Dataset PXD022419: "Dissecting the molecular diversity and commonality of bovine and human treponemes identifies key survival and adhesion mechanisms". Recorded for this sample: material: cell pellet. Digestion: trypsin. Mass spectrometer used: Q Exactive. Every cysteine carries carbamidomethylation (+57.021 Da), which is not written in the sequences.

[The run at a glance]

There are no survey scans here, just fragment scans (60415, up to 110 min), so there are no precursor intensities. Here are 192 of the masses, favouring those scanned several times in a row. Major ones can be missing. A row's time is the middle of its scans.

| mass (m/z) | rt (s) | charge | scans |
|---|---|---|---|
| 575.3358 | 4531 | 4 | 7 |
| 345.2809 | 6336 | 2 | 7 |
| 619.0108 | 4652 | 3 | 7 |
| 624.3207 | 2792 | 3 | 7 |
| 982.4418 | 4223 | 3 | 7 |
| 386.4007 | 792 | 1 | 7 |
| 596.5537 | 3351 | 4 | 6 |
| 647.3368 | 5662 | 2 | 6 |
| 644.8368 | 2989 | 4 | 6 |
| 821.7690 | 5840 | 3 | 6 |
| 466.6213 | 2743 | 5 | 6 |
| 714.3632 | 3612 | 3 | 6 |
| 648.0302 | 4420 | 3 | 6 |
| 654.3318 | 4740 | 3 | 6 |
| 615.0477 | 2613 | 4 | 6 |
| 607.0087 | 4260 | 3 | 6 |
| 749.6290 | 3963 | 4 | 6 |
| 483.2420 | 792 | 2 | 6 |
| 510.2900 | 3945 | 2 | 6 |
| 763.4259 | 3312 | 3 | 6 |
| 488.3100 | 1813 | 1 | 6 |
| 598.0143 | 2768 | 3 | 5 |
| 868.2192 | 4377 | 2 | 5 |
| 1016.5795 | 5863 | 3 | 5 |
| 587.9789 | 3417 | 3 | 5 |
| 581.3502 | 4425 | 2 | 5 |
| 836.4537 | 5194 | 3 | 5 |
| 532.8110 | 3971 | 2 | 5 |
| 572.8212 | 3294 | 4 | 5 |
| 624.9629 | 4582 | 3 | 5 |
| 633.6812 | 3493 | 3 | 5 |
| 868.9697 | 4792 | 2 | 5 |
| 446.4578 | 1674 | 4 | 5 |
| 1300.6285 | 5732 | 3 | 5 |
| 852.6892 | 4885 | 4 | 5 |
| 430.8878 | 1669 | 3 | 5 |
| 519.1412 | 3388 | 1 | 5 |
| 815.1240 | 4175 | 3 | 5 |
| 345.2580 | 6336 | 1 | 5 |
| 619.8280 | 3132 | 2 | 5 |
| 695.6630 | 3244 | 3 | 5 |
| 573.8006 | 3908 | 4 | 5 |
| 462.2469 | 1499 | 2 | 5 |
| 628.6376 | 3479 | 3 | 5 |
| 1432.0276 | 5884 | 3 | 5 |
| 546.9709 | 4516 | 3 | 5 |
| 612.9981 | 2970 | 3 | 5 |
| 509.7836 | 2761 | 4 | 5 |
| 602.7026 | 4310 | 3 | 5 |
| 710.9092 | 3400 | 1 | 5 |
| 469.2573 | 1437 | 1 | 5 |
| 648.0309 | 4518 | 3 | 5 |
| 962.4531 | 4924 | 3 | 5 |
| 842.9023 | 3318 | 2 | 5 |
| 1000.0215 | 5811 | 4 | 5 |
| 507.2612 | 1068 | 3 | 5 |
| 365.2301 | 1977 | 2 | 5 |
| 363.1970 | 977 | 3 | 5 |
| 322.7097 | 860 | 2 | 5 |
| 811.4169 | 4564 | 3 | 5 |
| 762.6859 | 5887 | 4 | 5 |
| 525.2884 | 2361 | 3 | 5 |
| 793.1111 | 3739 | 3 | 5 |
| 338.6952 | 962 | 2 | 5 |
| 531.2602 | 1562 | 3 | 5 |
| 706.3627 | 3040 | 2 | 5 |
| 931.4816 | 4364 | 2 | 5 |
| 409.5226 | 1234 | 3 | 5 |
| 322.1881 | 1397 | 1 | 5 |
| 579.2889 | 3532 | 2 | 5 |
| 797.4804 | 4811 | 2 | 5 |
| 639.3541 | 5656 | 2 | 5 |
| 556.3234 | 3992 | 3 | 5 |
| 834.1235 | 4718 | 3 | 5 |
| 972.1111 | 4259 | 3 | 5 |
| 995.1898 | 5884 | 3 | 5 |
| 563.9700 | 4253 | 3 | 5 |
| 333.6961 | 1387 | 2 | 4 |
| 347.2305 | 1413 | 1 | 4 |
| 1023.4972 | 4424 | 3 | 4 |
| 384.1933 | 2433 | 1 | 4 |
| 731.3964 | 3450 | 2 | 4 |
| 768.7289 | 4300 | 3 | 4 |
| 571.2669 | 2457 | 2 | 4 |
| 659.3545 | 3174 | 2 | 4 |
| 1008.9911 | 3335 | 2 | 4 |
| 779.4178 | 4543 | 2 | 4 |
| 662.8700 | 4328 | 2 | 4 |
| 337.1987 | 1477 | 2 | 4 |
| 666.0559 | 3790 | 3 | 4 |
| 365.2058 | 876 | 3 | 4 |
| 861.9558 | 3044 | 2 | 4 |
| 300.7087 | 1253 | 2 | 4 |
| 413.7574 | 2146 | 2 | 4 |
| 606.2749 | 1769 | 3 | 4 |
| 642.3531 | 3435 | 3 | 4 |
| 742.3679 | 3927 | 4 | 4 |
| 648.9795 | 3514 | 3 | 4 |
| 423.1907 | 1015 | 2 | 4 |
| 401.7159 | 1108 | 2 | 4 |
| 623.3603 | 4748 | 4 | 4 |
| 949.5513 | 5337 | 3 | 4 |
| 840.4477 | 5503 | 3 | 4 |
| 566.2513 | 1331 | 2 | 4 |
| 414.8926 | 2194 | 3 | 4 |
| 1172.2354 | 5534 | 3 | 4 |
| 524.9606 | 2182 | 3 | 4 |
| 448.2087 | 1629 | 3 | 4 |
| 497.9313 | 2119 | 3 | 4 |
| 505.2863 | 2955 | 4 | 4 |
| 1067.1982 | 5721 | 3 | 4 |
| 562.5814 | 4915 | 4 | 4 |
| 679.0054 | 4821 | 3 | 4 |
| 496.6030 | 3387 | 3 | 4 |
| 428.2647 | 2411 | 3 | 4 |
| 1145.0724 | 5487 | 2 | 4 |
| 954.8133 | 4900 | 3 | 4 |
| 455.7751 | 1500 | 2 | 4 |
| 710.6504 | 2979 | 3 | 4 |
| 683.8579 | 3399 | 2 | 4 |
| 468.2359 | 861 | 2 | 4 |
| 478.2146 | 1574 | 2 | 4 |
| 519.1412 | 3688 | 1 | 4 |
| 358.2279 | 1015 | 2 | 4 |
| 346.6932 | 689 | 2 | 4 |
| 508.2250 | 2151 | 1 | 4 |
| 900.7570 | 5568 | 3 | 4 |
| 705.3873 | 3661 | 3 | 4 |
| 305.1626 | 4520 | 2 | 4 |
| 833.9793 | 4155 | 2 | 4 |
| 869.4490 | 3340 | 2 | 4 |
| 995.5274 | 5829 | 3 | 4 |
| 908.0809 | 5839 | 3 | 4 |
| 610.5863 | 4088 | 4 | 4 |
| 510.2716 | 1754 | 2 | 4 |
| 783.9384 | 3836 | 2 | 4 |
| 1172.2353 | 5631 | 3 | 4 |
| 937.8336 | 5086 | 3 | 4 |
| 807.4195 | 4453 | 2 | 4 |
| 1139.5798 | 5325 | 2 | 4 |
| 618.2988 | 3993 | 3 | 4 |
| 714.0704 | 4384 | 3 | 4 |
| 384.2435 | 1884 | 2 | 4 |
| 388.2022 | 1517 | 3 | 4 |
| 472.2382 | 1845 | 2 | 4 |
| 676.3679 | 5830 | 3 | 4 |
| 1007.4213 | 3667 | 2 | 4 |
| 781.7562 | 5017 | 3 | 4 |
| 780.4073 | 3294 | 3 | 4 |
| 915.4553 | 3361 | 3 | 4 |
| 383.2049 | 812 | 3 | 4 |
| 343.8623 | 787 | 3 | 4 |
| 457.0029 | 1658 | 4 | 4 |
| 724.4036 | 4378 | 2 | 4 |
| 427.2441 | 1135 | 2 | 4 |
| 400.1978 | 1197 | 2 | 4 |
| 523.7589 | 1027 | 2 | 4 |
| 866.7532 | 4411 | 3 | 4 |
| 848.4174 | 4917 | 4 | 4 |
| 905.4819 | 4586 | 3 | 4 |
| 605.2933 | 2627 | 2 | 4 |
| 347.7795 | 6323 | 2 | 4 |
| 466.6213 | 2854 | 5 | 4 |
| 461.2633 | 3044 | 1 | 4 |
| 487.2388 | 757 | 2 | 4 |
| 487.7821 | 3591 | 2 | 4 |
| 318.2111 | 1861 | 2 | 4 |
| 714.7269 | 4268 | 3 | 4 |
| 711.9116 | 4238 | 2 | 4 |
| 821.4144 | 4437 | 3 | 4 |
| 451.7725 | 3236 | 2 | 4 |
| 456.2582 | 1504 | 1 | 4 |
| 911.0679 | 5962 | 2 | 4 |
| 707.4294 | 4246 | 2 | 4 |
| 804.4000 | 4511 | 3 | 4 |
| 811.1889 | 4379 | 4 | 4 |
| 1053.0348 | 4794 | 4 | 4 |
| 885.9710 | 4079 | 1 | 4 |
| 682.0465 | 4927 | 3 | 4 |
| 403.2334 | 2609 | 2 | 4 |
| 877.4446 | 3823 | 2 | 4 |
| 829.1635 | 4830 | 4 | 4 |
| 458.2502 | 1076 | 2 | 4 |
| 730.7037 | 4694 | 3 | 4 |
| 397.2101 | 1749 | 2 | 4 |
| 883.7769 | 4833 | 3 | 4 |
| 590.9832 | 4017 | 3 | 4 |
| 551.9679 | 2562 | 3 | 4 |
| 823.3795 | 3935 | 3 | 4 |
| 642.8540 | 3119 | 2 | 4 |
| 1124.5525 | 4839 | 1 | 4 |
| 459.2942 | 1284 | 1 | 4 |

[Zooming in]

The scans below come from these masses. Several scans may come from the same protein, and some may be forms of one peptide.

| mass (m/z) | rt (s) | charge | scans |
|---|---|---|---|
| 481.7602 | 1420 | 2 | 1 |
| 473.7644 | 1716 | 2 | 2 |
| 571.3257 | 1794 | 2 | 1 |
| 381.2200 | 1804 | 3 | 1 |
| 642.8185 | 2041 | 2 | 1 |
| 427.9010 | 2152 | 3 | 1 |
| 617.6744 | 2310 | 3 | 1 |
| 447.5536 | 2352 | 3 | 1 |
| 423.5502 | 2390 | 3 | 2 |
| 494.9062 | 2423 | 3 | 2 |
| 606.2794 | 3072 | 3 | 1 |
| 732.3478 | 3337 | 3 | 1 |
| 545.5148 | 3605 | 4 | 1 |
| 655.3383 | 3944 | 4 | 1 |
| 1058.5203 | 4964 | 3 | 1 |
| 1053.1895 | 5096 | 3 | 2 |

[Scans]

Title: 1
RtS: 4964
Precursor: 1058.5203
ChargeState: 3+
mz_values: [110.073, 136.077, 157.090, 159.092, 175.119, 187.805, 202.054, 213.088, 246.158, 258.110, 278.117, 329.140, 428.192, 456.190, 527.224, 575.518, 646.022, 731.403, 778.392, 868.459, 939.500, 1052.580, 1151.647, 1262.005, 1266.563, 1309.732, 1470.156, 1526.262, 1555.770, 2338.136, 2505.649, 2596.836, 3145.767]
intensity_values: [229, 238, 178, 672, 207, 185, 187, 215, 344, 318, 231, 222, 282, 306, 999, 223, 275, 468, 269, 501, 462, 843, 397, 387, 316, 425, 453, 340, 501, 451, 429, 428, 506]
Proposed peptide: QTGWAM(+15.99)LASNSVQEVMDSAVIAHAATLEAR
Estimated probability: 0.90
Protein: Pyruvate:ferredoxin (Flavodoxin) oxidoreductase (nifJ, A0AAE6IT83, Treponema phagedenis)
Peaks accounted for: 527.224 (b5-NH3); 1052.580 (y10); 159.092 (immonium W); 868.459 (y8); 1555.770 (y15); 731.403 (y7); 939.500 (y9); 1309.732 (y13); 1151.647 (y11); 246.158 (y2); 258.110 (int. QE); 456.190 (b4-NH3); 778.392 (y15^2); 110.073 (immonium H); 213.088 (b2-NH3); 175.119 (y1)

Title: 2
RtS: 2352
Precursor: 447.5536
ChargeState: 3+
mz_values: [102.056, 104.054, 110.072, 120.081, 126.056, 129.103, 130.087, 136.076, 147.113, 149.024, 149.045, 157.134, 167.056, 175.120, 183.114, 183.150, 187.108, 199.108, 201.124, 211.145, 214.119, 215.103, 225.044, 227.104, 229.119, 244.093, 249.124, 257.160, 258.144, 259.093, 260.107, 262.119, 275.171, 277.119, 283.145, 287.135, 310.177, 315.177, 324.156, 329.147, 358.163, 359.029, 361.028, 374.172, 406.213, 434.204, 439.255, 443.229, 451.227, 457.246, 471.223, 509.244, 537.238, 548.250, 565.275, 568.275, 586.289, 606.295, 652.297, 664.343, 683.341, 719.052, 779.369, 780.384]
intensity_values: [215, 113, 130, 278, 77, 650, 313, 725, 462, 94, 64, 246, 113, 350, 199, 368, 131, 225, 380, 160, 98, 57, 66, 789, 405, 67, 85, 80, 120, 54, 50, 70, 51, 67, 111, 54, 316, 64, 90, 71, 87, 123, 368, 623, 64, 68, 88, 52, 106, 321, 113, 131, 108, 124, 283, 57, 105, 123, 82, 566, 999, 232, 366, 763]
Proposed peptide: VEEVSYEVMQK
Estimated probability: 0.99
Protein: Pyruvate:ferredoxin (Flavodoxin) oxidoreductase (nifJ, A0AAE6IT83, Treponema phagedenis)
Peaks accounted for: 136.076 (immonium Y); 129.103 (y1-H2O); 147.113 (y1); 229.119 (b2); 201.124 (a2); 130.087 (y1-NH3); 102.056 (immonium E); 258.144 (y2-NH3); 104.054 (immonium M); 358.163 (b3); 257.160 (y2-H2O); 434.204 (y7-NH3^2); 406.213 (y3); 275.171 (y2)

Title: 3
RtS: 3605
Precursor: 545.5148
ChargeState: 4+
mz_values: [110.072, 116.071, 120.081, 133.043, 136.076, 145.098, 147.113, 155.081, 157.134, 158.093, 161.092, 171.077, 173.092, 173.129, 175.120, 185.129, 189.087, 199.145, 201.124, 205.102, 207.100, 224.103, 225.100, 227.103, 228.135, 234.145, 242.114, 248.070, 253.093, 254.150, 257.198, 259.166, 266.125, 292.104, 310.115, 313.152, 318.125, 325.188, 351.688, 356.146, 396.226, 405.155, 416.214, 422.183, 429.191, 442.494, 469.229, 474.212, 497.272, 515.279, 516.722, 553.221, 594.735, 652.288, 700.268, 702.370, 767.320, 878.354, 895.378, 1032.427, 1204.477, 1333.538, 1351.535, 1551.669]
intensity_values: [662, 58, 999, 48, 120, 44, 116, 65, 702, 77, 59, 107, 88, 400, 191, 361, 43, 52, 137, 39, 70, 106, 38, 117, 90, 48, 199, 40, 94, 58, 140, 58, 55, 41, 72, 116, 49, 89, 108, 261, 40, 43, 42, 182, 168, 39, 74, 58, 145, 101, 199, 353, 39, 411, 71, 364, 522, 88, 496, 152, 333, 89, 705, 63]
Proposed peptide: ALATSALSIFGDHQDVMSCR
Estimated probability: 0.99
Protein: Pyruvate:ferredoxin (Flavodoxin) oxidoreductase (nifJ, A0AAE6IT83, Treponema phagedenis)
Peaks accounted for: 120.081 (immonium F); 1351.535 (y11); 157.134 (a2); 110.072 (immonium H); 767.320 (y6); 895.378 (y7); 652.288 (y5); 173.129 (int. LS-CO); 185.129 (b2); 553.221 (y4); 1204.477 (y10); 516.722 (y8^2); 175.120 (y1); 422.183 (y3); 1032.427 (y8); 497.272 (b6-H2O); 201.124 (int. LS); 171.077 (int. TS-H2O); 515.279 (b6); 253.093 (int. DH); 1333.538 (y11-H2O); 173.092 (int. AT); 878.354 (y7-NH3); 158.093 (y1-NH3); 310.115 (int. GDH); 155.081 (int. AT-H2O); 1551.669 (y13); 161.092 (int. TS-CO); 266.125 (int. HQ); 318.125 (y2-NH3); 133.043 (immonium C(cam)); 145.098 (int. AT-CO); 189.087 (int. TS); 405.155 (y3-NH3); 248.070 (int. SC); 225.100 (int. DH-CO)

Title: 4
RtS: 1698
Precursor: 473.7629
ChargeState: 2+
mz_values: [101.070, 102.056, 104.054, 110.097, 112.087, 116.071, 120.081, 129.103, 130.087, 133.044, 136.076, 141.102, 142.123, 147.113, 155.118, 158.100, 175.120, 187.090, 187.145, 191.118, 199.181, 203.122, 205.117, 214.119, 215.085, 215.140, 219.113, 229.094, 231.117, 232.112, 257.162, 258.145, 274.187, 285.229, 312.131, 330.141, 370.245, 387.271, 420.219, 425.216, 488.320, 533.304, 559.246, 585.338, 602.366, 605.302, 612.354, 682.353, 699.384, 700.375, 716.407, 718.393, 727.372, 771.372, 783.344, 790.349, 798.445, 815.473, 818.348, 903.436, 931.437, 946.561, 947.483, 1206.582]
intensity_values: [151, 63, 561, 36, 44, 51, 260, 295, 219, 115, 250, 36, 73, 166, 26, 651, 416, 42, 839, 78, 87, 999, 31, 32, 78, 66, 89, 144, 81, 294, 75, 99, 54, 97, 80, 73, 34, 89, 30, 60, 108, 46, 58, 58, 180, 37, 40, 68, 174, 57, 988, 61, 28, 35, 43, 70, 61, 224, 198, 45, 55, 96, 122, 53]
Proposed peptide: MVNNTLVR
Estimated probability: 0.99
Protein: Pyruvate:ferredoxin (Flavodoxin) oxidoreductase (nifJ, A0AAE6IT83, Treponema phagedenis)
Peaks accounted for: 203.122 (a2); 716.407 (y6); 187.145 (int. TL-CO); 104.054 (immonium M); 175.120 (y1); 815.473 (y7); 602.366 (y5); 699.384 (y6-NH3); 229.094 (int. NN); 488.320 (y4); 387.271 (y3); 231.117 (b2); 312.131 (int. NNT-H2O); 257.162 (y2-NH3); 330.141 (int. NNT); 215.140 (int. TL); 798.445 (y7-NH3); 585.338 (y5-NH3); 274.187 (y2); 112.087 (immonium R-NH3); 370.245 (y3-NH3); 214.119 (int. VN)

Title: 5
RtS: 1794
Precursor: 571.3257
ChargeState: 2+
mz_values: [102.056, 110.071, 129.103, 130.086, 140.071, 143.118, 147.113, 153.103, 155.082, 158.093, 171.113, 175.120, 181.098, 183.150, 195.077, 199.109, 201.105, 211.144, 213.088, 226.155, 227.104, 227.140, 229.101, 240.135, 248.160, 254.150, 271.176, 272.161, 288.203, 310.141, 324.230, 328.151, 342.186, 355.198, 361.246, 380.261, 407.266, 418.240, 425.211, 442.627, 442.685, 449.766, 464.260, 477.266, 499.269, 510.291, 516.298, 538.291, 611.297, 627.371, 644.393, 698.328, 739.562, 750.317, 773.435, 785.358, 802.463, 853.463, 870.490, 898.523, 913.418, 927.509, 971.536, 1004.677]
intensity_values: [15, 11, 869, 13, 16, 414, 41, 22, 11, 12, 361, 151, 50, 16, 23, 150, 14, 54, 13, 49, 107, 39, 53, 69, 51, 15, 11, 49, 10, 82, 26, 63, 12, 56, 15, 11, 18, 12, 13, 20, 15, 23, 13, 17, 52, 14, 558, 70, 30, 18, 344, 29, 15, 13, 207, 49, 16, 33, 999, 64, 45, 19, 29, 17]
Proposed peptide: GLTPEKPMIR
Estimated probability: 0.99
Protein: Pyruvate:ferredoxin (Flavodoxin) oxidoreductase (nifJ, A0AAE6IT83, Treponema phagedenis)
Peaks accounted for: 870.490 (y7); 516.298 (y4); 143.118 (a2); 171.113 (b2); 644.393 (y5); 773.435 (y6); 175.120 (y1); 199.109 (int. TP); 227.104 (int. PE); 310.141 (int. TPE-H2O); 328.151 (int. TPE); 355.198 (int. PEK); 229.101 (int. PM); 499.269 (y4-NH3); 181.098 (int. TP-H2O); 272.161 (b3); 226.155 (int. KP); 853.463 (y7-NH3); 971.536 (y8); 153.103 (b2-H2O); 627.371 (y5-NH3); 477.266 (y8-H2O^2); 102.056 (immonium E); 254.150 (b3-H2O); 201.105 (int. PM-CO); 158.093 (y1-NH3); 342.186 (int. PMI); 271.176 (y2-NH3); 288.203 (y2)
Probably co-isolated: ETGASSGTMFR/2 at m/z 572.26, with 611.297 (y5); 698.328 (y6); 785.358 (y7); 913.418 (y9)

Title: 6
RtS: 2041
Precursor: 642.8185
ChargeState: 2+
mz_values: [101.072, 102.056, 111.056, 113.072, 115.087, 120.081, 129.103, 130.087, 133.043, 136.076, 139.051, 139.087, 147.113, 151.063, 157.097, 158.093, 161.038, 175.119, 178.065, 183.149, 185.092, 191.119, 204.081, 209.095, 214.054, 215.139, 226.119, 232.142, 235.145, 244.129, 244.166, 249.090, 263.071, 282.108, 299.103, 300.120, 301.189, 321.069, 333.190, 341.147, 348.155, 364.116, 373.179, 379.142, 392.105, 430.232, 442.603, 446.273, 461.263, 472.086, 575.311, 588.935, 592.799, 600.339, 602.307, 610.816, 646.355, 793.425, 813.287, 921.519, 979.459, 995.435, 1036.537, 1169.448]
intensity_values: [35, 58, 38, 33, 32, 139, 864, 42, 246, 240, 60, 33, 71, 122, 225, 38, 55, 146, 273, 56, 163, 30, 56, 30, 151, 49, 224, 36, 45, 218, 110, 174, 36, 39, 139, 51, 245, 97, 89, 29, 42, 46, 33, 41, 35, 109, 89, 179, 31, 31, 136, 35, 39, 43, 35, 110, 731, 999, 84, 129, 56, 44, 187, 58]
Proposed peptide: TM(+15.99)DKFAELTGR
Estimated probability: 0.99
Protein: Pyruvate:ferredoxin (Flavodoxin) oxidoreductase (nifJ, A0AAE6IT83, Treponema phagedenis)
Peaks accounted for: 793.425 (y7); 646.355 (y6); 1036.537 (y9); 446.273 (y4); 249.090 (b2); 185.092 (b2-CH4SO); 175.119 (y1); 120.081 (immonium F); 575.311 (y5); 921.519 (y8); 610.816 (p-CH4SO^2); 333.190 (y3); 102.056 (immonium E); 300.120 (b3-CH4SO); 364.116 (b3); 348.155 (int. FAE); 158.093 (y1-NH3); 232.142 (y2); 461.263 (y8^2)
Probably co-isolated: CCAADDKEACFAVEGPK/3 at m/z 643.27, with 147.113 (y1); 244.166 (y2); 301.189 (y3); 321.069 (b2); 392.105 (b3); 430.232 (y4); 600.339 (y6)

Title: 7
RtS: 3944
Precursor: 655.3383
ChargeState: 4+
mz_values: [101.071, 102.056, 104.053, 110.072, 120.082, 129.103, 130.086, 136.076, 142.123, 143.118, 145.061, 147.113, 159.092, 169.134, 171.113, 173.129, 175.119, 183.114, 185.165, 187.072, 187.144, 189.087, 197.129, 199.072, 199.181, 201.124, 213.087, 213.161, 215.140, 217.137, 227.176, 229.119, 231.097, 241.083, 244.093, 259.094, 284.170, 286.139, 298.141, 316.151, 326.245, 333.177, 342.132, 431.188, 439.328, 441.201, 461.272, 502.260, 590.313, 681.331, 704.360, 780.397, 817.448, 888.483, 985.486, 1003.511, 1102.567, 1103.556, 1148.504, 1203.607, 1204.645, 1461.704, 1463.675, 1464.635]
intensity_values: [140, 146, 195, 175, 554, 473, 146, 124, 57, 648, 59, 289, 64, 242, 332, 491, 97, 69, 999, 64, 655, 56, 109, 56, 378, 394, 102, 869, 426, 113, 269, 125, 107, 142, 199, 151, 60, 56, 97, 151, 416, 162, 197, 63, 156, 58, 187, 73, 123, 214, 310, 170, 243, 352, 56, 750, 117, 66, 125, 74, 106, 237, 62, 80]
Proposed peptide: VIILMGSGADTVEETVDALNEKGEK
Estimated probability: 0.99
Protein: Pyruvate:ferredoxin (Flavodoxin) oxidoreductase (nifJ, A0AAE6IT83, Treponema phagedenis)
Peaks accounted for: 185.165 (a2); 213.161 (b2); 1003.511 (y9); 173.129 (int. TV-CO); 129.103 (y1-H2O); 326.245 (b3); 201.124 (int. TV); 199.181 (int. II-CO); 888.483 (y8); 704.360 (y6); 147.113 (y1); 227.176 (int. II); 817.448 (y7); 1461.704 (y13); 244.093 (int. NE); 104.053 (immonium M); 461.272 (y4); 333.177 (y3); 439.328 (b4); 316.151 (y3-NH3); 259.094 (int. EE); 102.056 (immonium E); 130.086 (y1-NH3); 241.083 (int. EE-H2O); 229.119 (int. VE); 590.313 (y5); 1102.567 (y10); 231.097 (int. ET); 213.087 (int. ET-H2O); 1203.607 (y11); 502.260 (y9^2); 183.114 (int. TV-H2O); 187.072 (int. AD); 145.061 (int. GS); 985.486 (y9-H2O); 286.139 (int. VDA)

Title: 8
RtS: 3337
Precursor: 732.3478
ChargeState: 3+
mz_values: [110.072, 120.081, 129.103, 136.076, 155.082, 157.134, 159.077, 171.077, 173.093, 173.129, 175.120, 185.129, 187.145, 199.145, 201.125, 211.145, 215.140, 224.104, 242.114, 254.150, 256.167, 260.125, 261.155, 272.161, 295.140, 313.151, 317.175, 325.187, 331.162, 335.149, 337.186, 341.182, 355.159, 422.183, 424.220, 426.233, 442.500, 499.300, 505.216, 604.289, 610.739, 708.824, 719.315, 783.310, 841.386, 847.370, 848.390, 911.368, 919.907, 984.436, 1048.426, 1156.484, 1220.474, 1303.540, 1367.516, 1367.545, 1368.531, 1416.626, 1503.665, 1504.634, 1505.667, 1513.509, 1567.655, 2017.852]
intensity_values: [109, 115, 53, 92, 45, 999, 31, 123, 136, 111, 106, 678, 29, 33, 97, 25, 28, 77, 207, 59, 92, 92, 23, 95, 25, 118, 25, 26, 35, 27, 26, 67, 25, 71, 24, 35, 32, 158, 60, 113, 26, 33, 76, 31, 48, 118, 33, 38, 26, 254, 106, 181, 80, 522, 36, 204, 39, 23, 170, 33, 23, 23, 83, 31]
Compared with scan 3, this peptide measures about 15.99 Da heavier. Recurring here: scan 3's b2, y1 and y3. Shifted by that mass: that scan's y6 to 783.310, y7 to 911.368, y8 to 1048.426, y10 to 1220.474, y11 to 1367.545.
Proposed peptide: ALATSALSIFGDHQDVM(+15.99)SCR
Estimated probability: 0.99
Protein: Pyruvate:ferredoxin (Flavodoxin) oxidoreductase (nifJ, A0AAE6IT83, Treponema phagedenis)
Peaks accounted for: 157.134 (a2); 185.129 (b2); 1303.540 (y11-CH4SO); 242.114 (int. ATS-H2O); 1367.545 (y11); 1156.484 (y10-CH4SO); 1503.665 (y13-CH4SO); 173.093 (int. AT); 847.370 (y7-CH4SO); 120.081 (immonium F); 604.289 (y5-CH4SO); 173.129 (int. LS-CO); 110.072 (immonium H); 1048.426 (y8); 175.120 (y1); 201.125 (int. LS); 272.161 (int. SAL); 260.125 (int. ATS); 256.167 (b3); 1567.655 (y13); 1220.474 (y10); 719.315 (y6-CH4SO); 422.183 (y3); 505.216 (y4-CH4SO); 254.150 (int. SAL-H2O); 155.082 (int. AT-H2O); 911.368 (y7); 331.162 (int. ATSA); 426.233 (b5-H2O); 159.077 (int. SA); 783.310 (y6); 335.149 (y2); 610.739 (y10^2); 919.907 (y16^2); 1416.626 (y12-CH4SO)

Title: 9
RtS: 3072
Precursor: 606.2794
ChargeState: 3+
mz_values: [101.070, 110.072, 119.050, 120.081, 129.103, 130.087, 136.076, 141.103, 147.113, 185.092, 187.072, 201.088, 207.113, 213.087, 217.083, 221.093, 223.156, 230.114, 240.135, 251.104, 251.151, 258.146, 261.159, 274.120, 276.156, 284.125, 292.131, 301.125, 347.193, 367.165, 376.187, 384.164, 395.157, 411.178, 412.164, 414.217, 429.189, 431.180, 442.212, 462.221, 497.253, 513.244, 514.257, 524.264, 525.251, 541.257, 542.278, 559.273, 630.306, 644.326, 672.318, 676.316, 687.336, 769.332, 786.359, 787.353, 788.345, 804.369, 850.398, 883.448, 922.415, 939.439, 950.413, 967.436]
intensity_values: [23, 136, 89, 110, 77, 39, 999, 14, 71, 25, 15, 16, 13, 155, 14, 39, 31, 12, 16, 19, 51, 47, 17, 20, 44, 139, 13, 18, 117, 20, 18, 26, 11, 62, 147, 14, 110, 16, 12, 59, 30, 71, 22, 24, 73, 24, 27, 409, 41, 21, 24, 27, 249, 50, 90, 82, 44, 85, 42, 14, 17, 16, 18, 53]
Proposed peptide: QYHLFDYYGAPDAEK
Estimated probability: 0.99
Protein: Pyruvate:ferredoxin (Flavodoxin) oxidoreductase (nifJ, A0AAE6IT83, Treponema phagedenis)
Peaks accounted for: 136.076 (immonium Y); 559.273 (y5); 687.336 (y7); 213.087 (int. PD); 412.164 (b3-NH3); 284.125 (int. APD); 110.072 (immonium H); 347.193 (y3); 120.081 (immonium F); 429.189 (b3); 786.359 (b6-H2O); 804.369 (b6); 129.103 (y1-H2O); 525.251 (b4-NH3); 513.244 (int. HLFD); 147.113 (y1); 411.178 (b3-H2O); 462.221 (y4); 967.436 (b7); 251.151 (int. HL); 258.146 (y2-H2O); 276.156 (y2); 850.398 (y8); 630.306 (y6); 221.093 (int. YG); 130.087 (y1-NH3); 223.156 (int. HL-CO); 542.278 (b4); 185.092 (int. PD-CO); 524.264 (b4-H2O); 541.257 (y5-H2O); 672.318 (b5-NH3); 101.070 (a1); 274.120 (b2-H2O); 376.187 (int. LFD); 950.413 (b7-NH3); 261.159 (int. LF); 939.439 (a7); 201.088 (int. AE); 187.072 (int. DA); 414.217 (int. YHL); 292.131 (b2)

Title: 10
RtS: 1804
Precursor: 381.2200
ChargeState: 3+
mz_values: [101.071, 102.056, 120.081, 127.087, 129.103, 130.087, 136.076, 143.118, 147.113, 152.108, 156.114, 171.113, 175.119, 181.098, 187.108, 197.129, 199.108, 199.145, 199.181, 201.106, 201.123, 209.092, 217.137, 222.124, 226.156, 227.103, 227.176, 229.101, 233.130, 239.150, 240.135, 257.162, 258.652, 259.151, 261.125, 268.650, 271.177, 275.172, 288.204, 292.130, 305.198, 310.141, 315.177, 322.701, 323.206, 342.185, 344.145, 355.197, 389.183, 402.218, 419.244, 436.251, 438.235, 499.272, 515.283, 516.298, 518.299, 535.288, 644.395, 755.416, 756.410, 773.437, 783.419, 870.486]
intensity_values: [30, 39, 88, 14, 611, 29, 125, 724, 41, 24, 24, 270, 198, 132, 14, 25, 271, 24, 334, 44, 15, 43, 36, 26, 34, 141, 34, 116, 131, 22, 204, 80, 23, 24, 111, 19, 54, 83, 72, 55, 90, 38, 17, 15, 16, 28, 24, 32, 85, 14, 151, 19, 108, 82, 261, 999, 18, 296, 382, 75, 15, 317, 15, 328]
Same neutral mass as scan 5, in a different charge state and at about the same time. Recurring here: that scan's b2, y1, y2, y4, y5, y6 and y7.
Proposed peptide: GLTPEKPMIR
Estimated probability: 0.99
Protein: Pyruvate:ferredoxin (Flavodoxin) oxidoreductase (nifJ, A0AAE6IT83, Treponema phagedenis)
Peaks accounted for: 516.298 (y4); 143.118 (a2); 644.395 (y5); 870.486 (y7); 773.437 (y6); 199.108 (int. TP); 171.113 (b2); 175.119 (y1); 419.244 (y3); 227.103 (int. PE); 181.098 (int. TP-H2O); 229.101 (int. PM); 499.272 (y4-NH3); 755.416 (y6-H2O); 288.204 (y2); 271.177 (y2-NH3); 201.106 (int. PM-CO); 209.092 (int. PE-H2O); 102.056 (immonium E); 226.156 (int. KP); 355.197 (int. PEK); 342.185 (int. PMI); 258.652 (y4^2); 322.701 (y5^2); 756.410 (y6-NH3); 402.218 (y3-NH3)

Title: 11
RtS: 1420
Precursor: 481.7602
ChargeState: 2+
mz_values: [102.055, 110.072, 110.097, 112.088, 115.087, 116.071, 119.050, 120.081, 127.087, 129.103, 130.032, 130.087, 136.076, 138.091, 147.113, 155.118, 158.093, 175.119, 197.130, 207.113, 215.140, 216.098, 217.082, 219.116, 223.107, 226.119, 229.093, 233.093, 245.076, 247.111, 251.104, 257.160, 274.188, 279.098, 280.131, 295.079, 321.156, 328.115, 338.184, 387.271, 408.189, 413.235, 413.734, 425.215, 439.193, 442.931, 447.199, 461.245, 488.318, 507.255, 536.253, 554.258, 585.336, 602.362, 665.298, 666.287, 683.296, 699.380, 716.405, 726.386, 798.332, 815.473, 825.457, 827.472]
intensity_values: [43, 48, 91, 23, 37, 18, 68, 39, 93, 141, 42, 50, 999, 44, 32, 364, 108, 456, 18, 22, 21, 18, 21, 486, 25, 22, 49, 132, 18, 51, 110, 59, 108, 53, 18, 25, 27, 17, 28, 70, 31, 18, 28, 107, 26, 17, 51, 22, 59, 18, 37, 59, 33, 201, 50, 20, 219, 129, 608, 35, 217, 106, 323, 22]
Compared with scan 4, the neutral mass is about 15.99 Da heavier. The peaks in common include scan 4's y1, y2, y3, y4, y5, y6 and y7. Moved by the same mass: that scan's b2 to 247.111.
Proposed peptide: M(+15.99)VNNTLVR
Estimated probability: 0.99
Protein: Pyruvate:ferredoxin (Flavodoxin) oxidoreductase (nifJ, A0AAE6IT83, Treponema phagedenis)
Peaks accounted for: 716.405 (y6); 219.116 (a2); 175.119 (y1); 602.362 (y5); 699.380 (y6-NH3); 158.093 (y1-NH3); 274.188 (y2); 815.473 (y7); 387.271 (y3); 257.160 (y2-NH3); 488.318 (y4); 247.111 (b2); 585.336 (y5-NH3); 112.088 (immonium R-NH3)
Probably co-isolated: YDEESYR/2 at m/z 481.20, with 279.098 (b2); 338.184 (y2); 425.215 (y3); 554.258 (y4); 683.296 (y5); 798.332 (y6)

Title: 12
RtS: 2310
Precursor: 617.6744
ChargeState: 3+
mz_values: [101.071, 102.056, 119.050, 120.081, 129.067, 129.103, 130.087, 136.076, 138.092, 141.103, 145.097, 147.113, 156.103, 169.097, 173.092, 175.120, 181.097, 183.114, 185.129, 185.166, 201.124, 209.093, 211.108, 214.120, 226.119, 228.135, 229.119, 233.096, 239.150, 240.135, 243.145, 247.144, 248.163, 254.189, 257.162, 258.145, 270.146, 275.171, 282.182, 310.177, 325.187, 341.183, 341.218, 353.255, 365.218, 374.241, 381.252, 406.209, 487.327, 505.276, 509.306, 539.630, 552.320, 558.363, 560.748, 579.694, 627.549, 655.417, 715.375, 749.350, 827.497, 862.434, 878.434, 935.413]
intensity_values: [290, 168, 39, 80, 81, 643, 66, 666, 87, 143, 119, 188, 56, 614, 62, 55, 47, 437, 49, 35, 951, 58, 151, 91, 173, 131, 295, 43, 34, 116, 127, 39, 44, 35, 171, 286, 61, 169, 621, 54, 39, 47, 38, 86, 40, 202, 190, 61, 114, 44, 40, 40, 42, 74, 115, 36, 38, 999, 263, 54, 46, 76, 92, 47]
Proposed peptide: EVVNKYYQATPAIVQK
Estimated probability: 0.99
Protein: Pyruvate:ferredoxin (Flavodoxin) oxidoreductase (nifJ, A0AAE6IT83, Treponema phagedenis)
Peaks accounted for: 655.417 (y6); 201.124 (a2); 136.076 (immonium Y); 129.103 (y1-H2O); 282.182 (int. PAI); 169.097 (int. PA); 229.119 (b2); 101.071 (immonium Q); 258.145 (y2-NH3); 715.375 (b6-H2O); 374.241 (y3); 381.252 (int. PAIV); 147.113 (y1); 257.162 (y2-H2O); 275.171 (y2); 102.056 (a1); 211.108 (b2-H2O); 141.103 (int. PA-CO); 228.135 (int. VQ); 243.145 (int. NK); 145.097 (int. AT-CO); 487.327 (y4); 878.434 (b7-H2O); 214.120 (int. VN); 138.092 (y2^2); 558.363 (y5); 130.087 (y1-NH3); 173.092 (int. AT); 270.146 (int. ATP); 406.209 (int. NKY); 310.177 (b3-H2O); 185.129 (int. AI); 341.183 (int. ATPA); 827.497 (y8); 505.276 (int. VNKY); 552.320 (b5-H2O); 509.306 (int. PAIVQ); 341.218 (int. IVQ)

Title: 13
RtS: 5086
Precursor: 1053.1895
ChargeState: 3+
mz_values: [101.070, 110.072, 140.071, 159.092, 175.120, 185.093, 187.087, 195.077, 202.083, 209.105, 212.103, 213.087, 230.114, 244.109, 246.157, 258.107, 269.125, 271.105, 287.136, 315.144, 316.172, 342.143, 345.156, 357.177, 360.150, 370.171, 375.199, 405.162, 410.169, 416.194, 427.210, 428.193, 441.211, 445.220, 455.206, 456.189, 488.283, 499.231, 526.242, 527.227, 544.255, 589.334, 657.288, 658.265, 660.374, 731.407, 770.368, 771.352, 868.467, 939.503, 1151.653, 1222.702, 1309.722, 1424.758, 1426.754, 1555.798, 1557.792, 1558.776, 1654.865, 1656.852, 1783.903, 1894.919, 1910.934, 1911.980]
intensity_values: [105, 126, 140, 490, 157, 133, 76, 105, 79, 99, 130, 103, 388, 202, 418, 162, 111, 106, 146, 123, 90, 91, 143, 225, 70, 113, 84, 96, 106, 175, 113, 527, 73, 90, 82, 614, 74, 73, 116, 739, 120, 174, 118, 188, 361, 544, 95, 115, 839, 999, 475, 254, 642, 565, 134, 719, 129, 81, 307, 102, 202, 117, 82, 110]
Against scan 1, the neutral mass is about 15.99 Da lighter. Shared peaks include that scan's y1, y2, y7, y8, y9, y11, y13 and y15.
Proposed peptide: QTGWAMLASNSVQEVMDSAVIAHAATLEAR
Estimated probability: 0.99
Protein: Pyruvate:ferredoxin (Flavodoxin) oxidoreductase (nifJ, A0AAE6IT83, Treponema phagedenis)
Peaks accounted for: 939.503 (y9); 868.467 (y8); 527.227 (b5-NH3); 1555.798 (y15); 1309.722 (y13); 456.189 (b4-NH3); 1424.758 (y14); 731.407 (y7); 159.092 (immonium W); 1151.653 (y11); 246.157 (y2); 230.114 (b2); 660.374 (y6); 1654.865 (y16); 1222.702 (y12); 357.177 (int. VQE); 1783.903 (y17); 244.109 (int. GW); 658.265 (b6-NH3); 416.194 (int. TGWA); 589.334 (y5); 258.107 (int. QE); 175.120 (y1); 287.136 (b3); 345.156 (int. TGW); 212.103 (b2-H2O); 110.072 (immonium H); 315.144 (int. GWA); 544.255 (b5); 657.288 (b6-H2O); 1894.919 (y18-NH3); 526.242 (b5-H2O); 771.352 (b7-NH3); 269.125 (b3-H2O); 1911.980 (y18); 101.070 (a1); 213.087 (b2-NH3); 209.105 (int. AH); 770.368 (b7-H2O); 316.172 (int. AML); 375.199 (y3); 455.206 (b4-H2O); 202.083 (int. SN); 488.283 (y4); 360.150 (int. ASNS)

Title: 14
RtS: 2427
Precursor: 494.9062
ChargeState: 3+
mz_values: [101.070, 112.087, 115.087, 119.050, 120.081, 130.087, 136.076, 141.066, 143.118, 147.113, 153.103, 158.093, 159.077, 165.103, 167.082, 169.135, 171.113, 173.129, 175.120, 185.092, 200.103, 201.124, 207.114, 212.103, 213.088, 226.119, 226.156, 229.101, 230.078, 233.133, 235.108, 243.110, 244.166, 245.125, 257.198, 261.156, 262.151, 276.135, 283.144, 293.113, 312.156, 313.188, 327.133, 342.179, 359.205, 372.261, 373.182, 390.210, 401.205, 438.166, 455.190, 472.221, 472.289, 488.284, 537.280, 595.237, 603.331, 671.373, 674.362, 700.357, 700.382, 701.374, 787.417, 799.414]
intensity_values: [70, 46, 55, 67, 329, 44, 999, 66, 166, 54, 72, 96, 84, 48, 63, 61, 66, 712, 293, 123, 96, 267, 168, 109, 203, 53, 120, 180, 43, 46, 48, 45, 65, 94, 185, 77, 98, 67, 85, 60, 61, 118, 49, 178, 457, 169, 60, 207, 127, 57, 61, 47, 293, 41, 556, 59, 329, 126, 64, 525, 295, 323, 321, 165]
Proposed peptide: GTAQNPDVYFQSR
Estimated probability: 0.99
Protein: Pyruvate:ferredoxin (Flavodoxin) oxidoreductase (nifJ, A0AAE6IT83, Treponema phagedenis)
Peaks accounted for: 136.076 (immonium Y); 537.280 (y4); 120.081 (immonium F); 175.120 (y1); 390.210 (y3); 799.414 (y6); 212.103 (b3-H2O); 262.151 (y2); 158.093 (y1-NH3); 245.125 (y2-NH3); 159.077 (b2); 101.070 (immonium Q); 141.066 (b2-H2O); 312.156 (int. PDV); 455.190 (b5-NH3); 373.182 (y3-NH3); 327.133 (int. NPD); 472.221 (b5); 112.087 (immonium R-NH3)
Probably co-isolated: SLSPMIPSR/2 at m/z 494.27, with 201.124 (b2); 359.205 (y3); 472.289 (y4); 603.331 (y5); 700.382 (y6); 787.417 (y7)

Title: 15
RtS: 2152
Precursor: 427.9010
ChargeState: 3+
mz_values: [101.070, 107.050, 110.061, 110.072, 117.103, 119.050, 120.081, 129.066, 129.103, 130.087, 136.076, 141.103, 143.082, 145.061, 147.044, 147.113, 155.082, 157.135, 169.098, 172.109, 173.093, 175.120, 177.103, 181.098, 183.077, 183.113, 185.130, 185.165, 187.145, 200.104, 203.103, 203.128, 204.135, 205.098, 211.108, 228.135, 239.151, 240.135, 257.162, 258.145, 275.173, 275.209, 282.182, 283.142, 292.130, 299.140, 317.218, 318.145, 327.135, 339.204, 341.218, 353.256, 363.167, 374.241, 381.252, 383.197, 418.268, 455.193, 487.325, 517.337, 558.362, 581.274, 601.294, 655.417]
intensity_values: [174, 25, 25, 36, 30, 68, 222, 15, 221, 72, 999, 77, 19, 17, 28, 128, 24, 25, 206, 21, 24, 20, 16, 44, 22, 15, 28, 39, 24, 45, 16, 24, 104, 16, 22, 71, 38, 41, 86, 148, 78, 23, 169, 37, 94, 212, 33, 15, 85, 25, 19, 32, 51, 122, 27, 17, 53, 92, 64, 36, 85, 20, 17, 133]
Compared with scan 12, the neutral mass is about 569.32 Da lighter. Shared peaks include that scan's y1, y2, y3, y4, y5 and y6.
Proposed peptide: YYQATPAIVQK
Estimated probability: 0.99
Protein: Pyruvate:ferredoxin (Flavodoxin) oxidoreductase (nifJ, A0AAE6IT83, Treponema phagedenis)
Peaks accounted for: 136.076 (immonium Y); 129.103 (y1-H2O); 299.140 (a2); 169.098 (int. PA); 101.070 (immonium Q); 282.182 (int. PAI); 258.145 (y2-NH3); 655.417 (y6); 147.113 (y1); 374.241 (y3); 292.130 (int. YQ); 455.193 (b3); 257.162 (y2-H2O); 558.362 (y5); 327.135 (b2); 275.173 (y2); 141.103 (int. PA-CO); 130.087 (y1-NH3); 228.135 (int. VQ); 487.325 (y4); 363.167 (int. YQA); 200.104 (int. QA); 185.130 (int. AI); 381.252 (int. PAIV); 157.135 (int. AI-CO); 173.093 (int. AT); 155.082 (int. AT-H2O); 172.109 (int. QA-CO); 341.218 (int. IVQ)

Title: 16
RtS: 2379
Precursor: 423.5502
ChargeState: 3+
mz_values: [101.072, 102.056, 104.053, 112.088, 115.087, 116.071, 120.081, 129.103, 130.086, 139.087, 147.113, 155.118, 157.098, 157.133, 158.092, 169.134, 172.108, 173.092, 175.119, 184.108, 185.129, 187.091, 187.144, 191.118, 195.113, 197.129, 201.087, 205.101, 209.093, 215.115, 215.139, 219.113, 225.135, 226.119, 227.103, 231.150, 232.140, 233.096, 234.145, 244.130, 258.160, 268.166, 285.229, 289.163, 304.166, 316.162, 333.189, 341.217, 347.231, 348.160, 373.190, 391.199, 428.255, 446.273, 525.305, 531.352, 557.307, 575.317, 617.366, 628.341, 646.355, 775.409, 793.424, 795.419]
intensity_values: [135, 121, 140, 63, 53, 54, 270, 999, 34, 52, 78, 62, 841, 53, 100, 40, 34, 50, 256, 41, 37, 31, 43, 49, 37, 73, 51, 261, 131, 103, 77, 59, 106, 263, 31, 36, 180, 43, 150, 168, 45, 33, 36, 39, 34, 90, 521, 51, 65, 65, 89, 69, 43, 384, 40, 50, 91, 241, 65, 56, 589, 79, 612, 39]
Relative to scan 6, the neutral mass is about 15.99 Da lighter. The peaks in common include that scan's y1, y2, y3, y4, y5, y6 and y7. Moved by the same mass: that scan's b2 to 233.096.
Proposed peptide: TMDKFAELTGR
Estimated probability: 0.99
Protein: Pyruvate:ferredoxin (Flavodoxin) oxidoreductase (nifJ, A0AAE6IT83, Treponema phagedenis)
Peaks accounted for: 793.424 (y7); 646.355 (y6); 333.189 (y3); 446.273 (y4); 120.081 (immonium F); 205.101 (a2); 175.119 (y1); 575.317 (y5); 232.140 (y2); 244.130 (int. DK); 104.053 (immonium M); 102.056 (immonium E); 215.115 (y2-NH3); 158.092 (y1-NH3); 557.307 (y5-H2O); 316.162 (y3-NH3); 775.409 (y7-H2O); 215.139 (int. LT); 197.129 (int. LT-H2O); 391.199 (int. DKF); 112.088 (immonium R-NH3); 219.113 (int. FA); 628.341 (y6-H2O); 201.087 (int. AE); 173.092 (int. AE-CO); 191.118 (int. FA-CO); 187.144 (int. LT-CO); 233.096 (b2)

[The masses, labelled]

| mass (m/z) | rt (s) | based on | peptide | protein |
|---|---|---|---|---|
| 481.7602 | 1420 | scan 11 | M(+15.99)VNNTLVR | nifJ |
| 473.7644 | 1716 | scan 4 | MVNNTLVR | nifJ |
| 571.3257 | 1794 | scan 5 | GLTPEKPMIR | nifJ |
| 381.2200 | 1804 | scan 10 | GLTPEKPMIR | nifJ |
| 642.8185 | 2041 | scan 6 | TM(+15.99)DKFAELTGR | nifJ |
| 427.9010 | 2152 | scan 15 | YYQATPAIVQK | nifJ |
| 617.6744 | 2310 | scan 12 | EVVNKYYQATPAIVQK | nifJ |
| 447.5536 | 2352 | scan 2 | VEEVSYEVMQK | nifJ |
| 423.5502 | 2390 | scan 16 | TMDKFAELTGR | nifJ |
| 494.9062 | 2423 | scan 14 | GTAQNPDVYFQSR | nifJ |
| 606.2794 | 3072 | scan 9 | QYHLFDYYGAPDAEK | nifJ |
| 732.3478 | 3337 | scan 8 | ALATSALSIFGDHQDVM(+15.99)SCR | nifJ |
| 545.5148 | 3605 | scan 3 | ALATSALSIFGDHQDVMSCR | nifJ |
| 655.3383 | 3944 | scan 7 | VIILMGSGADTVEETVDALNEKGEK | nifJ |
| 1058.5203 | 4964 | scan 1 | QTGWAM(+15.99)LASNSVQEVMDSAVIAHAATLEAR | nifJ |
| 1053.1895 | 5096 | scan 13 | QTGWAMLASNSVQEVMDSAVIAHAATLEAR | nifJ |

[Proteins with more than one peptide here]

- Scans 1, 2, 3, 4, 5, 6, 7, 8, 9, 10, 11, 12, 13, 14, 15 and 16: 11 peptides of Pyruvate:ferredoxin (Flavodoxin) oxidoreductase (nifJ, A0AAE6IT83, Treponema phagedenis). These scans cover residues 116-165, 184-202 and 208-297 of its 1184 residues.